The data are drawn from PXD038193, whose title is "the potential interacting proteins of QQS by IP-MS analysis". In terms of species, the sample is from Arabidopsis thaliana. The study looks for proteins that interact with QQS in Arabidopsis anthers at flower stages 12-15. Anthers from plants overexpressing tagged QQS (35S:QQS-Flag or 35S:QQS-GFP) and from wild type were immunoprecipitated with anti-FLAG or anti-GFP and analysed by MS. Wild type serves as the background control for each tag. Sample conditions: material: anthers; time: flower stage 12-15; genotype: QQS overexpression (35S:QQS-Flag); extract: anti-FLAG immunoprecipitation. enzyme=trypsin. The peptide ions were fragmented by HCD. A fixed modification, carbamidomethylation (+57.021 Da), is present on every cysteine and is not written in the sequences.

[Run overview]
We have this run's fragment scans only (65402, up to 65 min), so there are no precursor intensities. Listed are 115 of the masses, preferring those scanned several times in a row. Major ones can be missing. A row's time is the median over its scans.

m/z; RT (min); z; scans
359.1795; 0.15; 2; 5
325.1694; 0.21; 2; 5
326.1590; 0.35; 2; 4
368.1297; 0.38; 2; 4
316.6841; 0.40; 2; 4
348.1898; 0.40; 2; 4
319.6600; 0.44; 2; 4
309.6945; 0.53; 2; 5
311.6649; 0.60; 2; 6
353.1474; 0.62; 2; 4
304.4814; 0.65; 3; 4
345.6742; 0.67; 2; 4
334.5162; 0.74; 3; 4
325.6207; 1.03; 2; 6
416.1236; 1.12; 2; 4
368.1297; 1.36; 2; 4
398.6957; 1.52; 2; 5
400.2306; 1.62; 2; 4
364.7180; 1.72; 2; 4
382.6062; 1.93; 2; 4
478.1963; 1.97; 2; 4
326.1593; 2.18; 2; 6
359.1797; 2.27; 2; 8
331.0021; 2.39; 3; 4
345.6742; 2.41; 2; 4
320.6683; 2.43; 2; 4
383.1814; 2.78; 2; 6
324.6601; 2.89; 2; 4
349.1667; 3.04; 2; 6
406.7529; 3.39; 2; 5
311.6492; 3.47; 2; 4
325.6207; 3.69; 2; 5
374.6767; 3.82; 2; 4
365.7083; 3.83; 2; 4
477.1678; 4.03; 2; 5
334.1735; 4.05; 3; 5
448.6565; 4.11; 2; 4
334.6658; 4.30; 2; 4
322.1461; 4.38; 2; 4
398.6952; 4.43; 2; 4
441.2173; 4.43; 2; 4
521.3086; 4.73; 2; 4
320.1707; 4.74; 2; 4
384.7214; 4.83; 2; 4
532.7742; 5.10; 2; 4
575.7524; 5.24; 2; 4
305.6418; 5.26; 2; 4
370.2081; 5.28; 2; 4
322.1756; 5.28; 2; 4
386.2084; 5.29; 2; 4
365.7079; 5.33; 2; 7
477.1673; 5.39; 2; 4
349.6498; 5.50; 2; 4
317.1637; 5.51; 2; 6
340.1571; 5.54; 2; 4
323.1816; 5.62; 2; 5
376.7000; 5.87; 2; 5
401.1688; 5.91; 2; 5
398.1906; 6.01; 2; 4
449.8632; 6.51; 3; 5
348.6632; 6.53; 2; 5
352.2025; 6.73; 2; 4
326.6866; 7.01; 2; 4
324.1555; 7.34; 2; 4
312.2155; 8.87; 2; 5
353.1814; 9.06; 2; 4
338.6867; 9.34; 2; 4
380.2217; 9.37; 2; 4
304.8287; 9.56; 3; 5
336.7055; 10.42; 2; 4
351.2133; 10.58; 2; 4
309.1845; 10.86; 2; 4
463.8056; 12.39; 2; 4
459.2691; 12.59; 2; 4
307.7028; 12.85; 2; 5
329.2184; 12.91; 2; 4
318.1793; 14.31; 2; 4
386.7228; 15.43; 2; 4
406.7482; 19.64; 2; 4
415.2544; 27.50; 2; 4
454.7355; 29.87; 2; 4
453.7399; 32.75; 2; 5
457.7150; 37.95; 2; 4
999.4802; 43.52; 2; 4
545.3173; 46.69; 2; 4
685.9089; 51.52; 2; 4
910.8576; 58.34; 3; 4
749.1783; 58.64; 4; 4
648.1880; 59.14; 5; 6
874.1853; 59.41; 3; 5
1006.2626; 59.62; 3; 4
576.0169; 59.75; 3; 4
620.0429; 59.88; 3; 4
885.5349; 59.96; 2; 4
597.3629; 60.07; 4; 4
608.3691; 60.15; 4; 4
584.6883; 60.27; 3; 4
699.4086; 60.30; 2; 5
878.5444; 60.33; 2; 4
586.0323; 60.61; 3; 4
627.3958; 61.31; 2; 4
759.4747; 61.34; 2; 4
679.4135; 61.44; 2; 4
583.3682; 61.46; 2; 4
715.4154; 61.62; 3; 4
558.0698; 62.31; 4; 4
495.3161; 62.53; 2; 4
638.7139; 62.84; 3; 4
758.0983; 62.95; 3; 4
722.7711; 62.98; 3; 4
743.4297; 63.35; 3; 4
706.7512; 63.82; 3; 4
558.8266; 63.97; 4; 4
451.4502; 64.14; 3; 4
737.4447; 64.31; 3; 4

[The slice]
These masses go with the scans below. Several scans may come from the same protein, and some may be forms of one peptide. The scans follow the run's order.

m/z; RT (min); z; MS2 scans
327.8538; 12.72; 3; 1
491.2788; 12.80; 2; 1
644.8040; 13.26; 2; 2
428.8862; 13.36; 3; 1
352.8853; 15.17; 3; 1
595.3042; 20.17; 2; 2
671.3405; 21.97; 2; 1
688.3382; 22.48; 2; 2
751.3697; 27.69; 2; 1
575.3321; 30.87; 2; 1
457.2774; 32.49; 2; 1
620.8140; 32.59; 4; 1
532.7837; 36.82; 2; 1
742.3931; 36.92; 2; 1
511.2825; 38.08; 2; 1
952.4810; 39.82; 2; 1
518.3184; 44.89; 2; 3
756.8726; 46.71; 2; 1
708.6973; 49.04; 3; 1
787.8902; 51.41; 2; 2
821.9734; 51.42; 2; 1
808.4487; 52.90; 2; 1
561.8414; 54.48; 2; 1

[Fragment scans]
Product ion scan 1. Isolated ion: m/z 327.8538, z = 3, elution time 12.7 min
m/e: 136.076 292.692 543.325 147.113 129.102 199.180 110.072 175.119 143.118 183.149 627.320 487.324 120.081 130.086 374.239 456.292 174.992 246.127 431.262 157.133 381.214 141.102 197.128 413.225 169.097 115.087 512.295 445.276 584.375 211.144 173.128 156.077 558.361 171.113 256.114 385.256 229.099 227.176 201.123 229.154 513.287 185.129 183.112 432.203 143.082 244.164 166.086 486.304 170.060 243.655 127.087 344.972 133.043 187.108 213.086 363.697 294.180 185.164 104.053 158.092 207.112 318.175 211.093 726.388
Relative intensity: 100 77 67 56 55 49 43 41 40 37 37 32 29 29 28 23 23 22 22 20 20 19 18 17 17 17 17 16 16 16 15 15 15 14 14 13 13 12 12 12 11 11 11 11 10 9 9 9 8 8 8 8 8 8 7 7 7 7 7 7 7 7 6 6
Assignment: LAAVDVTHR
Assignment confidence: secure
Other contenders: none
Source protein: E3 ubiquitin-protein ligase UPL2 (UPL2, Q8H0T4)
Peak identities:
110.072	immonium H
157.133	a2
158.092	y1-NH3
175.119	y1
185.129	b2
363.697	y6^2
413.225	y3
512.295	y4
627.320	y5
726.388	y6

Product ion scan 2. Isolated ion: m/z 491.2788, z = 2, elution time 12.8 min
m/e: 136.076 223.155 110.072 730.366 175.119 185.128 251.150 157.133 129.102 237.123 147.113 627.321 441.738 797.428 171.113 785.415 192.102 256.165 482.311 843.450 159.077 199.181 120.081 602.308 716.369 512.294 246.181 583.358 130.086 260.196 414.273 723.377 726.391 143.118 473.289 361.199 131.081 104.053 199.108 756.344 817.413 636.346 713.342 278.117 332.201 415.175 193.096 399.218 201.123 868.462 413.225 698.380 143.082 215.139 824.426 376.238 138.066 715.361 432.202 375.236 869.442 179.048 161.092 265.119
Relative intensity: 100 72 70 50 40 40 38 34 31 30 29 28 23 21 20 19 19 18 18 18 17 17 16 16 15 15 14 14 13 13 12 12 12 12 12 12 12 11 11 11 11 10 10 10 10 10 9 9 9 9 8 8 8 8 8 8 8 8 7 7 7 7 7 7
Same neutral mass as scan 1, in a different charge state and at about the same time. The peaks in common include scan 1's b2, y1, y3, y4, y5 and y6.
Assignment: LAAVDVTHR
Assignment confidence: secure
Other contenders: none
Source protein: E3 ubiquitin-protein ligase UPL2 (UPL2, Q8H0T4)
Peak identities:
110.072	immonium H
157.133	a2
175.119	y1
185.128	b2
256.165	b3
399.218	y7^2
413.225	y3
512.294	y4
627.321	y5
726.391	y6
797.428	y7
868.462	y8

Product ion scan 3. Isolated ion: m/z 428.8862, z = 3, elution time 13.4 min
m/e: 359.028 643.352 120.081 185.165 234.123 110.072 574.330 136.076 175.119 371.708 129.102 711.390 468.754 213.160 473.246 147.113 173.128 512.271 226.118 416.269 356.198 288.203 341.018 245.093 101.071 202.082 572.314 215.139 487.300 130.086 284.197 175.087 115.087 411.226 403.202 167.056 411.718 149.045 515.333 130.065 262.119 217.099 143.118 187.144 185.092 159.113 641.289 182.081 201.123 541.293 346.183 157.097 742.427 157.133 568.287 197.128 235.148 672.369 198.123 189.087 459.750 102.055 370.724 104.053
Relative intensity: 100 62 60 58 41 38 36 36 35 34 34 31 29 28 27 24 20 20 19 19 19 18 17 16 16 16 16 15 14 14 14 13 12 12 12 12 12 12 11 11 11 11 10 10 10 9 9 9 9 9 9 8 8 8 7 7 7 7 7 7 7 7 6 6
Assignment: NFSPQHSAGLAR
Assignment confidence: secure
Other contenders: none
Source protein: E3 ubiquitin-protein ligase UPL2 (UPL2, Q8H0T4) (or a close relative)
Peak identities:
101.071	immonium Q
110.072	immonium H
120.081	immonium F
175.119	y1
234.123	a2
245.093	b2-NH3
262.119	b2
356.198	y7^2
411.226	y8-H2O^2
411.718	y8-NH3^2
459.750	y9-H2O^2
468.754	y9^2
487.300	y5
512.271	y10^2
574.330	y6
711.390	y7

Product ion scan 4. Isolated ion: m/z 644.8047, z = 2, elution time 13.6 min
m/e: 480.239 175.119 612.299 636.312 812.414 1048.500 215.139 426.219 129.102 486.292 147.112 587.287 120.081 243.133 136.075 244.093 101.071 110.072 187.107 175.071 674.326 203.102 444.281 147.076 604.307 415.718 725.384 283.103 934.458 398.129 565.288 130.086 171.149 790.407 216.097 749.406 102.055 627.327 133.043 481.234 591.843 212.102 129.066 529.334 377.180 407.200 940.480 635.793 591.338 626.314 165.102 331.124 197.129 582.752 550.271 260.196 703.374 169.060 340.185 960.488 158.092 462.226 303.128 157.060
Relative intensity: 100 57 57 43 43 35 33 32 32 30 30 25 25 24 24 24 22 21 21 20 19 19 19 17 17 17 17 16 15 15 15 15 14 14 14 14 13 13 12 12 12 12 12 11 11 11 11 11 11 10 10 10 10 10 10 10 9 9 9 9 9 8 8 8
Assignment: SSSSQSIWGGHR
Assignment confidence: secure
Other contenders: none
Source protein: E3 ubiquitin-protein ligase UPL2 (UPL2, Q8H0T4)
Peak identities:
101.071	immonium Q
110.072	immonium H
147.076	a2
157.060	b2-H2O
158.092	y1-NH3
175.071	b2
175.119	y1
244.093	b3-H2O
303.128	int(SSQ)
331.124	b4-H2O
426.219	y4
462.226	y8-NH3^2
612.299	y5
635.793	p-H2O^2
725.384	y6
812.414	y7
940.480	y8

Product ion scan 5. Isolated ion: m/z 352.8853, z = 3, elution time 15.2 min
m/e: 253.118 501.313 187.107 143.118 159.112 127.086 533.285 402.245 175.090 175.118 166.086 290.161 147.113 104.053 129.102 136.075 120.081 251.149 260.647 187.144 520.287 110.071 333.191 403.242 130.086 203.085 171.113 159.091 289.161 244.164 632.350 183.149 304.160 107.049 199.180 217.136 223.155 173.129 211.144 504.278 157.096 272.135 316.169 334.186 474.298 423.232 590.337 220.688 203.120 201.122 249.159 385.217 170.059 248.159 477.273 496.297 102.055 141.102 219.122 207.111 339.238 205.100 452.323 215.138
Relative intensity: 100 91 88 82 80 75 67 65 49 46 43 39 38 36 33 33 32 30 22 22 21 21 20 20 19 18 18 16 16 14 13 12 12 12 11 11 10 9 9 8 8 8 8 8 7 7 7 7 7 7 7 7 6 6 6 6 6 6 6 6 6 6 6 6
Assignment: KPLITTVER
Assignment confidence: probable
Other contenders: none
Source protein: Cullin-4 (CUL4, Q8LGH4)
Peak identities:
102.055	immonium E
175.118	y1
304.160	y2
339.238	b3
385.217	y3-H2O
452.323	b4
504.278	y4

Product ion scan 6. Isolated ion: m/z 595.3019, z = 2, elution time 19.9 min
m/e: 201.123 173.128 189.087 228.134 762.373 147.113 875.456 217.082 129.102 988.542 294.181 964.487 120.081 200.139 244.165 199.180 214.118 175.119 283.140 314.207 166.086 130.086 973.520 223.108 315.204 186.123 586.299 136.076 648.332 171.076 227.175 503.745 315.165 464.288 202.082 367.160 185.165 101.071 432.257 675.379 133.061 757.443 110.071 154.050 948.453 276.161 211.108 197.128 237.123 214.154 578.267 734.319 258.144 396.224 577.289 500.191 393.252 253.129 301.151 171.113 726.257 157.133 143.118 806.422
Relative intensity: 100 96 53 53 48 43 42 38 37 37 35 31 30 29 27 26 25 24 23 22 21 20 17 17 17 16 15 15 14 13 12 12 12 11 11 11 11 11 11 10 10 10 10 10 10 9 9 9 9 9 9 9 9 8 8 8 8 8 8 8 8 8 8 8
Assignment: SESETDILAPK
Assignment confidence: secure
Other contenders: none
Source protein: E3 ubiquitin-protein ligase UPL2 (UPL2, Q8H0T4)
Peak identities:
129.102	y1-H2O
130.086	y1-NH3
147.113	y1
189.087	a2
217.082	b2
244.165	y2
315.204	y3
586.299	p-H2O^2
757.443	y7
973.520	y9

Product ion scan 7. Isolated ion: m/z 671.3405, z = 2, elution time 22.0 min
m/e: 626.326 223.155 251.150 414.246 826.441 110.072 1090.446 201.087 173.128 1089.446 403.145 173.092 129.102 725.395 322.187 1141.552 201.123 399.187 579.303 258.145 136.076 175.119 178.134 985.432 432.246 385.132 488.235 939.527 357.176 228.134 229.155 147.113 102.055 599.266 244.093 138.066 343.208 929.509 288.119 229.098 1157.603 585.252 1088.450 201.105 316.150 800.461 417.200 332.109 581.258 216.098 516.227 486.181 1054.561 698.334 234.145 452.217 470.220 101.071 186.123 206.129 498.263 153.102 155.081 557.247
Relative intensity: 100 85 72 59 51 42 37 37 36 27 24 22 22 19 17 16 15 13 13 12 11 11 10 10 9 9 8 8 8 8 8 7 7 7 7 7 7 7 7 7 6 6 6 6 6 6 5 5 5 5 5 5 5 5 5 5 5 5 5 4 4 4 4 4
Assignment: AESDITVPDAPAR
Assignment confidence: probable
Other contenders: none
Source protein: Damage-control phosphatase At2g17340 (At2g17340, Q949P3)
Peak identities:
102.055	immonium E
173.092	a2
175.119	y1
201.087	b2
288.119	b3
316.150	int(SDI)
332.109	int(ESD)
343.208	y3
385.132	b4-H2O
403.145	b4
414.246	y4
417.200	int(SDIT)
452.217	int(PDAPA)
488.235	a5
516.227	b5
599.266	b6-H2O
626.326	y6
698.334	b7-H2O
725.395	y7
826.441	y8
939.527	y9
1054.561	y10

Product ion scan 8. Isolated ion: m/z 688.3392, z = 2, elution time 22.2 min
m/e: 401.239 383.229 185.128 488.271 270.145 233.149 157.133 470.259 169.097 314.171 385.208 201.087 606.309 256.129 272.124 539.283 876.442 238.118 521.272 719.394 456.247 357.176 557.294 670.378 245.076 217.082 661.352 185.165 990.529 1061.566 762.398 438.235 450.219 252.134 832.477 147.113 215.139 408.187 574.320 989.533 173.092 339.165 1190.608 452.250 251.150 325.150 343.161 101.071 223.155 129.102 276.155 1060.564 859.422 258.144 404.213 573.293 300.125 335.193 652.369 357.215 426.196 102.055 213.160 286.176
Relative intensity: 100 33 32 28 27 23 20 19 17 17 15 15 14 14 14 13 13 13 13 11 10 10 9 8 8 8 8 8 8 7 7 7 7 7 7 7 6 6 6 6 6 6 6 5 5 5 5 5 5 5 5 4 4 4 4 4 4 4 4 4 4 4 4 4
Assignment: DENGQLLGVDTSK
Assignment confidence: probable
Other contenders: none
Source protein: Damage-control phosphatase At2g17340 (At2g17340, Q949P3)
Peak identities:
101.071	immonium Q
102.055	immonium E
129.102	y1-H2O
147.113	y1
217.082	a2
245.076	b2
335.193	y3
450.219	y4
557.294	y11-H2O^2
606.309	y6
719.394	y7
832.477	y8
Looks chimeric with: IAEALNTSGLQEK, 2+, precursor 687.37. Ions: b2 185.128, y2 276.155, b3 314.171, b4 385.208, y3 404.213, y5 574.320, y6 661.352, y7 762.398, y8 876.442, y9 989.533, y10 1060.564

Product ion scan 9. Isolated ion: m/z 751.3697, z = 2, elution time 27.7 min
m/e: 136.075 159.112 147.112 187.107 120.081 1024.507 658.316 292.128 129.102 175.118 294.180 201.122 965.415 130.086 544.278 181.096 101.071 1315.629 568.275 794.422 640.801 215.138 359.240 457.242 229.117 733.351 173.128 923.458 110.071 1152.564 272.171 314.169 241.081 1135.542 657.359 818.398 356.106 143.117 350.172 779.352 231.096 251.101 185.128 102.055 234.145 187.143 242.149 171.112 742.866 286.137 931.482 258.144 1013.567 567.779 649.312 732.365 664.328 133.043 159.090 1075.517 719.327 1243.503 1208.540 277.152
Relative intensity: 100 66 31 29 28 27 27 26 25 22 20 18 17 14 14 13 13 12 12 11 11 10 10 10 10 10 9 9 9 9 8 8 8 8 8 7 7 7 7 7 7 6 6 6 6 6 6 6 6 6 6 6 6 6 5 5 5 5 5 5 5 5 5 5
Assignment: SVYQTEHLSYFK
Assignment confidence: secure
Other contenders: none
Source protein: E3 ubiquitin-protein ligase UPL2 (UPL2, Q8H0T4) (or a close relative)
Peak identities:
101.071	immonium Q
102.055	immonium E
110.071	immonium H
120.081	immonium F
129.102	y1-H2O
130.086	y1-NH3
136.075	immonium Y
147.112	y1
159.112	a2
173.128	int(LS-CO)
187.107	b2
201.122	int(LS)
231.096	int(TE)
251.101	int(SY)
277.152	y2-NH3
292.128	int(YQ)
294.180	y2
350.172	b3
457.242	y3
544.278	y4
567.779	y9-H2O^2
568.275	y9-NH3^2
649.312	y10-H2O^2
657.359	y5
658.316	y10^2
794.422	y6
923.458	y7
1024.507	y8
1135.542	y9-NH3
1152.564	y9
1315.629	y10

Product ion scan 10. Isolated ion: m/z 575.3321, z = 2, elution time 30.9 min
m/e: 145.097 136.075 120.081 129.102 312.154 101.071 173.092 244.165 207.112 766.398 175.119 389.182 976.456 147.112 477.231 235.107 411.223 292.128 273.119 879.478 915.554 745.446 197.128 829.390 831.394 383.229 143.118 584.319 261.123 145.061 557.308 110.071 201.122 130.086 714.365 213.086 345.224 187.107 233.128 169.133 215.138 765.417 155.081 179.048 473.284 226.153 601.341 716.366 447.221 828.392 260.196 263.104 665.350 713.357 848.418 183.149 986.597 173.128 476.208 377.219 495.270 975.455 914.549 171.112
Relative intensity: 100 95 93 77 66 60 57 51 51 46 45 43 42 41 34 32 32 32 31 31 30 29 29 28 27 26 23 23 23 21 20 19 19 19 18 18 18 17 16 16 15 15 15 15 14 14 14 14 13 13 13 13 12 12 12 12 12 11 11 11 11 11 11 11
Assignment: YAGILEDLKK
Assignment confidence: secure
Other contenders: none
Source protein: Damage-control phosphatase At2g17340 (At2g17340, Q949P3)
Peak identities:
129.102	y1-H2O
130.086	y1-NH3
136.075	immonium Y
147.112	y1
207.112	a2
235.107	b2
292.128	b3
745.446	y6
915.554	y8
986.597	y9

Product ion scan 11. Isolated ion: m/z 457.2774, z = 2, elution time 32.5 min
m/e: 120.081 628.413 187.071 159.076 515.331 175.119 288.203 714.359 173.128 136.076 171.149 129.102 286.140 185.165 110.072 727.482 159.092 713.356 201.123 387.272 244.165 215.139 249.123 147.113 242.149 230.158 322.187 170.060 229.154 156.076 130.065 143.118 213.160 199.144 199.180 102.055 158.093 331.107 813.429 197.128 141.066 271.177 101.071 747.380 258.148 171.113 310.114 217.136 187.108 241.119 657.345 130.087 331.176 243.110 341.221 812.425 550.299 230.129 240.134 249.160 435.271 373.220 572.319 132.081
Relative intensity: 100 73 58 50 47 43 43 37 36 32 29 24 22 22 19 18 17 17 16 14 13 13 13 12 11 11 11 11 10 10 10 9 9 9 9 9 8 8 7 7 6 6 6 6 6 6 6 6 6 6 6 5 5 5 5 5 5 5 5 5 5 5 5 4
Assignment: DAVLQVLR
Assignment confidence: secure
Other contenders: none
Source protein: E3 ubiquitin-protein ligase UPL2 (UPL2, Q8H0T4) (or a close relative)
Peak identities:
101.071	immonium Q
158.093	y1-NH3
159.076	a2
175.119	y1
187.071	b2
271.177	y2-NH3
286.140	b3
288.203	y2
341.221	int(VLQ)
387.272	y3
515.331	y4
628.413	y5
727.482	y6

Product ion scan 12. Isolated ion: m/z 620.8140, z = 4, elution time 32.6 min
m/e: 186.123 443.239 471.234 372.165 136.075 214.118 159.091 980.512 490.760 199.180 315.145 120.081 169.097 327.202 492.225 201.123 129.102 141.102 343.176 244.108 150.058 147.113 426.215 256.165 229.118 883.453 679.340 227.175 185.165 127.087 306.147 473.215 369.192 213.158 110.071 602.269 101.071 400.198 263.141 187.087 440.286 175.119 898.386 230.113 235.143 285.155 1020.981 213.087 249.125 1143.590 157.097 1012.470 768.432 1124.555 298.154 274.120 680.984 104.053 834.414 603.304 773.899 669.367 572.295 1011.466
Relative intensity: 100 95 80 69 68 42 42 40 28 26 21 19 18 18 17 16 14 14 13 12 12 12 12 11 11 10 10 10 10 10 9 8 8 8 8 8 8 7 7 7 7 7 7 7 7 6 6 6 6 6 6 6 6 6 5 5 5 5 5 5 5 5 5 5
Assignment: NVIIWGNHSSTQYPDVNHATVK
Assignment confidence: probable
Other contenders: none
Source protein: Malate dehydrogenase 2, cytoplasmic (MDH2, P57106)
Peak identities:
101.071	immonium Q
110.071	immonium H
129.102	y1-H2O
136.075	immonium Y
147.113	y1
159.091	immonium W
186.123	a2
201.123	y4-NH3^2
214.118	b2
327.202	b3
440.286	b4
471.234	int(IWGN)
490.760	y9^2
572.295	y10^2
669.367	y6
680.984	y18^3
768.432	y7
883.453	y8
980.512	y9
1012.470	y18-NH3^2
1020.981	y18^2
1143.590	y10

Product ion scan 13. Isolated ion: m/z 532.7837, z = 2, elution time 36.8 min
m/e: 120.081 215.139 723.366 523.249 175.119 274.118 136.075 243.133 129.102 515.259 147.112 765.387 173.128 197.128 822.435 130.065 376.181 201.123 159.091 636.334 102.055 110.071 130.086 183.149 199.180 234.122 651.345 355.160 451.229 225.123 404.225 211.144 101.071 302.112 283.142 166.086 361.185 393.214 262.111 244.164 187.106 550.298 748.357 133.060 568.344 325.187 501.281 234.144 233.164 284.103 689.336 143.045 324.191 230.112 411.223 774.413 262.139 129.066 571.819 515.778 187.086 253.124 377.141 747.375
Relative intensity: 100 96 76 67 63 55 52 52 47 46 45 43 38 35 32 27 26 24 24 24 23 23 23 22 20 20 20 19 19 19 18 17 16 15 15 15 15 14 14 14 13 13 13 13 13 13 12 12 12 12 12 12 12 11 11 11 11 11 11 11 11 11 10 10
Assignment: ELVSIFNDK
Assignment confidence: secure
Other contenders: none
Source protein: E3 ubiquitin-protein ligase UPL2 (UPL2, Q8H0T4) (or a close relative)
Peak identities:
102.055	a1
120.081	immonium F
129.102	y1-H2O
130.086	y1-NH3
147.112	y1
215.139	a2
225.123	b2-H2O
243.133	b2
253.124	y4-H2O^2
262.139	y2
324.191	b3-H2O
376.181	y3
411.223	b4-H2O
523.249	y4
636.334	y5
723.366	y6
822.435	y7

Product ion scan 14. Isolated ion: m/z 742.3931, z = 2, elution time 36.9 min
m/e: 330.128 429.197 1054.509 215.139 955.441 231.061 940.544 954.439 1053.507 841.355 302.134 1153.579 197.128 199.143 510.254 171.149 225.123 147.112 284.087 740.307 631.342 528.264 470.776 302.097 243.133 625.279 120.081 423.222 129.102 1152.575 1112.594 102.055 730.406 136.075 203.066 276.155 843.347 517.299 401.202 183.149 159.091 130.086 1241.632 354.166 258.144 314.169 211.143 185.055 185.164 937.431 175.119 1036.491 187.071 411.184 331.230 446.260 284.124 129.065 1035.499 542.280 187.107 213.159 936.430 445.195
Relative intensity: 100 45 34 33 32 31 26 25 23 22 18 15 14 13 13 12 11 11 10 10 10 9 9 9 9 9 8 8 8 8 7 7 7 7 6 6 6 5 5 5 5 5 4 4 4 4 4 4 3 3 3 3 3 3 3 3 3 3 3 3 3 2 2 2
Assignment: EIEGDPLVNADALK
Assignment confidence: probable
Other contenders: none
Source protein: E3 ubiquitin-protein ligase UPL2 (UPL2, Q8H0T4) (or a close relative)
Peak identities:
102.055	a1
129.102	y1-H2O
130.086	y1-NH3
147.112	y1
215.139	a2
225.123	b2-H2O
243.133	b2
284.087	int(EGD-H2O)
302.097	int(EGD)
331.230	y3
354.166	b3-H2O
401.202	a4
411.184	b4-H2O
429.197	b4
446.260	y4
470.776	y9^2
517.299	y5
631.342	y6
730.406	y7
940.544	y9
1112.594	y11
1241.632	y12

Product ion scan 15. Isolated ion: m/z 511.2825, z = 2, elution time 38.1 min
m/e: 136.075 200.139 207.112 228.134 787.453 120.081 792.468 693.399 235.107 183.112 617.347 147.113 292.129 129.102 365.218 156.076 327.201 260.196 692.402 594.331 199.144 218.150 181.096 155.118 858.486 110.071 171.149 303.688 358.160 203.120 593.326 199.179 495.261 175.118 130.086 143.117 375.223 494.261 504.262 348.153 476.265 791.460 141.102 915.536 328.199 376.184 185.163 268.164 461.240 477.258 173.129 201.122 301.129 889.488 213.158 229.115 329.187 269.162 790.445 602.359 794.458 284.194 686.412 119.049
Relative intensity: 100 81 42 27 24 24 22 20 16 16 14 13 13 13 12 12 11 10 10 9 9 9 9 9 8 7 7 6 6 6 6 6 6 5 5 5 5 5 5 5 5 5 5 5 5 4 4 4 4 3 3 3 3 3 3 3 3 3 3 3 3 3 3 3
Compared with scan 10, this peptide measures about 128.10 Da lighter. The peaks in common include scan 10's b2, b3 and y1. Shifted by that mass: scan 10's y6 to 617.347 (y5 here), y8 to 787.453 (y7 here), y9 to 858.486 (y8 here).
Assignment: YAGILEDLK
Assignment confidence: secure
Other contenders: none
Source protein: Damage-control phosphatase At2g17340 (At2g17340, Q949P3)
Peak identities:
129.102	y1-H2O
130.086	y1-NH3
136.075	immonium Y
147.113	y1
207.112	a2
235.107	b2
260.196	y2
284.194	int(GIL)
292.129	b3
358.160	int(LED)
375.223	y3
504.262	y4
617.347	y5
787.453	y7
858.486	y8

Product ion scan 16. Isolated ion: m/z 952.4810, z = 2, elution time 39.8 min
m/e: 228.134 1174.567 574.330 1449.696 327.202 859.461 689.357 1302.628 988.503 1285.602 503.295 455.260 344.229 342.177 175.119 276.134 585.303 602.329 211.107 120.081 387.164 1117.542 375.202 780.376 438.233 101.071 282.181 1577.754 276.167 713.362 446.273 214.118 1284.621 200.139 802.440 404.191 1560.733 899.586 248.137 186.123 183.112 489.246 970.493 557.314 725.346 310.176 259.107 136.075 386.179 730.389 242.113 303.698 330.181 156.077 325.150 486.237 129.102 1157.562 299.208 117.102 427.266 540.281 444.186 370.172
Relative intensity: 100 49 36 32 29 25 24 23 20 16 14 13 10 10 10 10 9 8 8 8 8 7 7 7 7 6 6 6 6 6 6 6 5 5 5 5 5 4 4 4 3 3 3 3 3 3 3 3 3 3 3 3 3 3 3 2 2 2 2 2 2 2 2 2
Assignment: LNVQFQGEEGIDAGGLTR
Assignment confidence: secure
Other contenders: none
Source protein: E3 ubiquitin-protein ligase UPL2 (UPL2, Q8H0T4) (or a close relative)
Peak identities:
101.071	immonium Q
120.081	immonium F
175.119	y1
186.123	int(NV-CO)
200.139	a2
211.107	b2-NH3
214.118	int(NV)
228.134	b2
248.137	int(QF-CO)
276.134	int(QF)
276.167	y2
299.208	a3
310.176	b3-NH3
327.202	b3
342.177	int(NVQ)
375.202	int(VQF)
404.191	int(QFQ)
427.266	a4
438.233	b4-NH3
446.273	y4
455.260	b4
489.246	int(NVQF)
503.295	y5
574.330	y6
585.303	b5-NH3
602.329	b5
689.357	y7
713.362	b6-NH3
725.346	y14^2
730.389	b6
780.376	y15-H2O^2
802.440	y8
859.461	y9
970.493	y10-H2O
988.503	y10
1117.542	y11
1174.567	y12
1284.621	y13-H2O
1285.602	y13-NH3
1302.628	y13
1449.696	y14
1560.733	y15-NH3
1577.754	y15

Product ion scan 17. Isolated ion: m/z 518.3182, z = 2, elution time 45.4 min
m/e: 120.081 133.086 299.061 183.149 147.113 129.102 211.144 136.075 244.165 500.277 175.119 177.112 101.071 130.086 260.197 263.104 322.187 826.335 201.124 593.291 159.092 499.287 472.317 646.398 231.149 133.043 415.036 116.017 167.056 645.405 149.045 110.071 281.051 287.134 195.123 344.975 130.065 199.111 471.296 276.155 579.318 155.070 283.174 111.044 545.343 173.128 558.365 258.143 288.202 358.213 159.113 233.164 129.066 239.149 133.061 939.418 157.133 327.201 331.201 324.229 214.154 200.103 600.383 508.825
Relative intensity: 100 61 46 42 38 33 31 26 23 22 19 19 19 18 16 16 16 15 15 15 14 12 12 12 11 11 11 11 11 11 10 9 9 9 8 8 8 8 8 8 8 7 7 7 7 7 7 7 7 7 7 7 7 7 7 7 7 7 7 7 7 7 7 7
Assignment: unknown

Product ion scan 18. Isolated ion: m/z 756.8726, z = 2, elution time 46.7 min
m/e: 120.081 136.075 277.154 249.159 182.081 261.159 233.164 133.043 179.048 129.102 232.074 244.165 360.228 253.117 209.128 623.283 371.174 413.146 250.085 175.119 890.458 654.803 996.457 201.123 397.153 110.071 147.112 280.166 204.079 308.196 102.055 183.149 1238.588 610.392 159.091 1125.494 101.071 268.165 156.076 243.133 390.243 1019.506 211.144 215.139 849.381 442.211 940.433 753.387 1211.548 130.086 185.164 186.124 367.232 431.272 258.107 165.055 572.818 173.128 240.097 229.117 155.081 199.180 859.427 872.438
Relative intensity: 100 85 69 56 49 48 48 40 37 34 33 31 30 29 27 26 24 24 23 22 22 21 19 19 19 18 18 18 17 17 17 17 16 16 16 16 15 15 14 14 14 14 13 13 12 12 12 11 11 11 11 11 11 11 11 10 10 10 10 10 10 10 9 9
Assignment: YLIATAEQPLCAY
Assignment confidence: secure
Other contenders: none
Source protein: Serine--tRNA ligase, cytoplasmic (At5g27470, Q39230)
Peak identities:
101.071	immonium Q
102.055	immonium E
133.043	immonium C(cam)
136.075	immonium Y
182.081	y1
249.159	a2
253.117	y2
277.154	b2
371.174	int(PLC)
413.146	y3
442.211	int(PLCA)
623.283	y5
890.458	b8

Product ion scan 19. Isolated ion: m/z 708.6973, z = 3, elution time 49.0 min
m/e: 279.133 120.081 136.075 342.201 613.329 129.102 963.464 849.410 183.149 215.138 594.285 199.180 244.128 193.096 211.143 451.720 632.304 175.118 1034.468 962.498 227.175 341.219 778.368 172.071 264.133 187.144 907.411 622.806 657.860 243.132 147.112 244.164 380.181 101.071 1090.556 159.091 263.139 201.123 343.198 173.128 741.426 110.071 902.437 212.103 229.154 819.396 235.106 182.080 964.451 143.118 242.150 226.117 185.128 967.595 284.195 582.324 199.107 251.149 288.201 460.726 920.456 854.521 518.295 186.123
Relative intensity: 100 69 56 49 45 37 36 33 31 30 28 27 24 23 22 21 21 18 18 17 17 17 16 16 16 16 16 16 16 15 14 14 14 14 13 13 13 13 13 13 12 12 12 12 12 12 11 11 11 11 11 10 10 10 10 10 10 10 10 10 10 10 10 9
Assignment: HLVEDPQTLQIAMETEIR at M+1
Assignment confidence: secure
Other contenders: none
Source protein: E3 ubiquitin-protein ligase UPL2 (UPL2, Q8H0T4) (or a close relative)
Peak identities:
101.071	immonium Q
110.071	immonium H
175.118	y1
251.149	b2
288.201	y2
451.720	b8-H2O^2
460.726	b8^2
518.295	y4
594.285	b5
778.368	y6
819.396	b7
849.410	y7
902.437	b8-H2O
920.456	b8
962.498	y8
1090.556	y9

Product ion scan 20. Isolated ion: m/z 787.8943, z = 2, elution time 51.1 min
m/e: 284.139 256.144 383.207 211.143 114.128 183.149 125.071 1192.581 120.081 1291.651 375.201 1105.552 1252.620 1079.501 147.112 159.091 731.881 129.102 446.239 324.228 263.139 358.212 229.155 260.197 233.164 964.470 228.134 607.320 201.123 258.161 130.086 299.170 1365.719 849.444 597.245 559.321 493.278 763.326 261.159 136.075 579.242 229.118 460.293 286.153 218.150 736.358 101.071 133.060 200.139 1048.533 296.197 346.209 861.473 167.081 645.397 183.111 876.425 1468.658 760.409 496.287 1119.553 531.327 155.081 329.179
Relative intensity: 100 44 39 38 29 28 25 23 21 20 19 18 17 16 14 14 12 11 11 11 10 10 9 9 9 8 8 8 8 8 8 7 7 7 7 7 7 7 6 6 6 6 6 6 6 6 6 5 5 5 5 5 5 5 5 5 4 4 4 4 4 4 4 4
Assignment: PWVIDDLENFQAK
Assignment confidence: secure
Other contenders: none
Source protein: Damage-control phosphatase At2g17340 (At2g17340, Q949P3)
Peak identities:
101.071	immonium Q
120.081	immonium F
129.102	y1-H2O
130.086	y1-NH3
147.112	y1
159.091	immonium W
200.139	y2-H2O
201.123	y2-NH3
218.150	y2
229.118	int(ID)
256.144	a2
258.161	int(WV-CO)
284.139	b2
286.153	int(WV)
329.179	y3-NH3
346.209	y3
383.207	b3
493.278	y4
496.287	b4
607.320	y5
736.358	y6
849.444	y7
964.470	y8
1079.501	y9
1192.581	y10
1291.651	y11

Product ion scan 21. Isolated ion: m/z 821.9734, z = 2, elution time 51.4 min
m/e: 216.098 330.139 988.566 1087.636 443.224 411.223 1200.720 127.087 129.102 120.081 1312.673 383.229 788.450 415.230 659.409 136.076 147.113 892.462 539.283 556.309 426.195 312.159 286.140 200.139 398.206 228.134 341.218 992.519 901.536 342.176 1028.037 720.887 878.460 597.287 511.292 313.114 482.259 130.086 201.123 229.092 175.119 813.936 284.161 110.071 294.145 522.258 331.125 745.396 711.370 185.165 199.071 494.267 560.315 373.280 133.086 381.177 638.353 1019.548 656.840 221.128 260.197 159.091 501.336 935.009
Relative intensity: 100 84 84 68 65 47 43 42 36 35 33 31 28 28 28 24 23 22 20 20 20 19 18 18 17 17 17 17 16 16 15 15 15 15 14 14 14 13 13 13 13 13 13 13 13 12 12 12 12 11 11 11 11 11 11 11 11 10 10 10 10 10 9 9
Assignment: TNNLLVSIEGTQLLK
Assignment confidence: secure
Other contenders: none
Source protein: E3 ubiquitin-protein ligase UPL2 (UPL2, Q8H0T4)
Peak identities:
129.102	y1-H2O
130.086	y1-NH3
147.113	y1
199.071	b2-NH3
200.139	int(NL-CO)
201.123	int(SI)
216.098	b2
228.134	int(NL)
229.092	int(NN)
260.197	y2
313.114	b3-NH3
330.139	b3
341.218	int(NLL)
342.176	int(NNL)
373.280	y3
415.230	a4
426.195	b4-NH3
443.224	b4
501.336	y4
539.283	b5-NH3
556.309	b5
638.353	b6-NH3
659.409	y6
788.450	y7
901.536	y8
988.566	y9
1087.636	y10
1200.720	y11

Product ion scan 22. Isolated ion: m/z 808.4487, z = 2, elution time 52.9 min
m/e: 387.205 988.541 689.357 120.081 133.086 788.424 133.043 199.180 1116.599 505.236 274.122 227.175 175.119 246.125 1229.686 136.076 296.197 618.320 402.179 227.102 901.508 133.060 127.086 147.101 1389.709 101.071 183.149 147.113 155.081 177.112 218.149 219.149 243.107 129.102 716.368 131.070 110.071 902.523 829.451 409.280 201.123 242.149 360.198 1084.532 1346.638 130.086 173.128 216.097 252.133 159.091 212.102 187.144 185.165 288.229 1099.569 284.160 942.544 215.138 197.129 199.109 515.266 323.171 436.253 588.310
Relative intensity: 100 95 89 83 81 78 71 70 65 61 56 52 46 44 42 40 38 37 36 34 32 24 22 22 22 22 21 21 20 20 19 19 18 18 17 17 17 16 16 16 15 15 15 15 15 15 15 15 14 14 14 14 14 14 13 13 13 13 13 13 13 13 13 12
Assignment: ILCLQSLVALSQDR
Assignment confidence: secure
Other contenders: none
Source protein: E3 ubiquitin-protein ligase UPL2 (UPL2, Q8H0T4)
Peak identities:
101.071	immonium Q
133.043	immonium C(cam)
173.128	int(SL-CO)
175.119	y1
199.180	a2
201.123	int(SL)
216.097	int(QS)
227.175	b2
242.149	int(LQ)
246.125	int(LC-CO)
274.122	int(LC)
387.205	b3
402.179	int(CLQ)
505.236	y4
515.266	int(LCLQ)
618.320	y5
689.357	y6
788.424	y7
901.508	y8
988.541	y9
1099.569	y10-NH3
1116.599	y10
1229.686	y11
1389.709	y12

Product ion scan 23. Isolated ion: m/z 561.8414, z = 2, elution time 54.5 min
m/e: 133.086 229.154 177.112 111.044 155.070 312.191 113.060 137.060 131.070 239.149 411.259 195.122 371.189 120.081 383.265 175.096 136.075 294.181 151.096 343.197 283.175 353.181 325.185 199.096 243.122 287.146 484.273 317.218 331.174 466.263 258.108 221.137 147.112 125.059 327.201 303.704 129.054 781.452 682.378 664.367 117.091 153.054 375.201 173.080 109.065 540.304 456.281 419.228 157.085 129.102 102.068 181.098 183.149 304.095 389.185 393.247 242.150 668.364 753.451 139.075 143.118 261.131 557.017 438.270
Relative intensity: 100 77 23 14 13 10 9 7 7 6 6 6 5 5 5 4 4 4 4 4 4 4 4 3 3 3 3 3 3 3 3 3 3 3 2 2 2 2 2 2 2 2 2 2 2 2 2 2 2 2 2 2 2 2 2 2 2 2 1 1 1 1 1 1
Assignment: EAGLIPTLVPL
Assignment confidence: secure
Other contenders: none
Source protein: E3 ubiquitin-protein ligase UPL2 (UPL2, Q8H0T4) (or a close relative)
Peak identities:
229.154	y2
242.150	int(AGL)
258.108	b3
294.181	int(IPT-H2O)
312.191	int(IPT)
343.197	a4
353.181	b4-H2O
371.189	b4
411.259	int(PTLV)
456.281	a5
466.263	b5-H2O
484.273	b5
664.367	b7-H2O
682.378	b7

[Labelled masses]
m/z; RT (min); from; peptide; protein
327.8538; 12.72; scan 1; LAAVDVTHR; UPL2
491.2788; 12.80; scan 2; LAAVDVTHR; UPL2
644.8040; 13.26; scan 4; SSSSQSIWGGHR; UPL2
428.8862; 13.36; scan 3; NFSPQHSAGLAR; UPL2 (or a close relative)
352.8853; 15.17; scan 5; KPLITTVER; CUL4
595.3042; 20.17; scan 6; SESETDILAPK; UPL2
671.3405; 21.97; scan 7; AESDITVPDAPAR; At2g17340
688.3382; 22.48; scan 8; DENGQLLGVDTSK; At2g17340
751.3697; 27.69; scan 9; SVYQTEHLSYFK; UPL2 (or a close relative)
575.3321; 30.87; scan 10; YAGILEDLKK; At2g17340
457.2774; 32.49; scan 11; DAVLQVLR; UPL2 (or a close relative)
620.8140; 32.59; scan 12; NVIIWGNHSSTQYPDVNHATVK; MDH2
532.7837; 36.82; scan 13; ELVSIFNDK; UPL2 (or a close relative)
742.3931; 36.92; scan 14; EIEGDPLVNADALK; UPL2 (or a close relative)
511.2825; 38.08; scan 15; YAGILEDLK; At2g17340
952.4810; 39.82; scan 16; LNVQFQGEEGIDAGGLTR; UPL2 (or a close relative)
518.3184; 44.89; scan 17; unassigned; -
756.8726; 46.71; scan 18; YLIATAEQPLCAY; At5g27470
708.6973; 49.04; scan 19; HLVEDPQTLQIAMETEIR at M+1; UPL2 (or a close relative)
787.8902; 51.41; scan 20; PWVIDDLENFQAK; At2g17340
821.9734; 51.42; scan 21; TNNLLVSIEGTQLLK; UPL2
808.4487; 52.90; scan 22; ILCLQSLVALSQDR; UPL2
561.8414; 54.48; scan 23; EAGLIPTLVPL; UPL2 (or a close relative)

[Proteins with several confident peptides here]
- Scans 1, 2, 3, 4, 6, 9, 11, 13, 14, 16, 19, 21, 22 and 23: 13 peptides of E3 ubiquitin-protein ligase UPL2 (UPL2, Q8H0T4). These scans cover residues 86-93, 316-329, 393-403, 778-789, 802-816, 928-939, 1464-1474, 1623-1640, 2766-2779, 3038-3046, 3325-3342, 3375-3386 and 3521-3529 of its 3658 residues. 8 of the peptides could also come from a close relative.
- Scans 7, 8, 10, 15 and 20: 5 peptides of Damage-control phosphatase At2g17340 (At2g17340, Q949P3). These scans cover residues 60-72, 80-89, 194-206 and 271-283 of its 367 residues.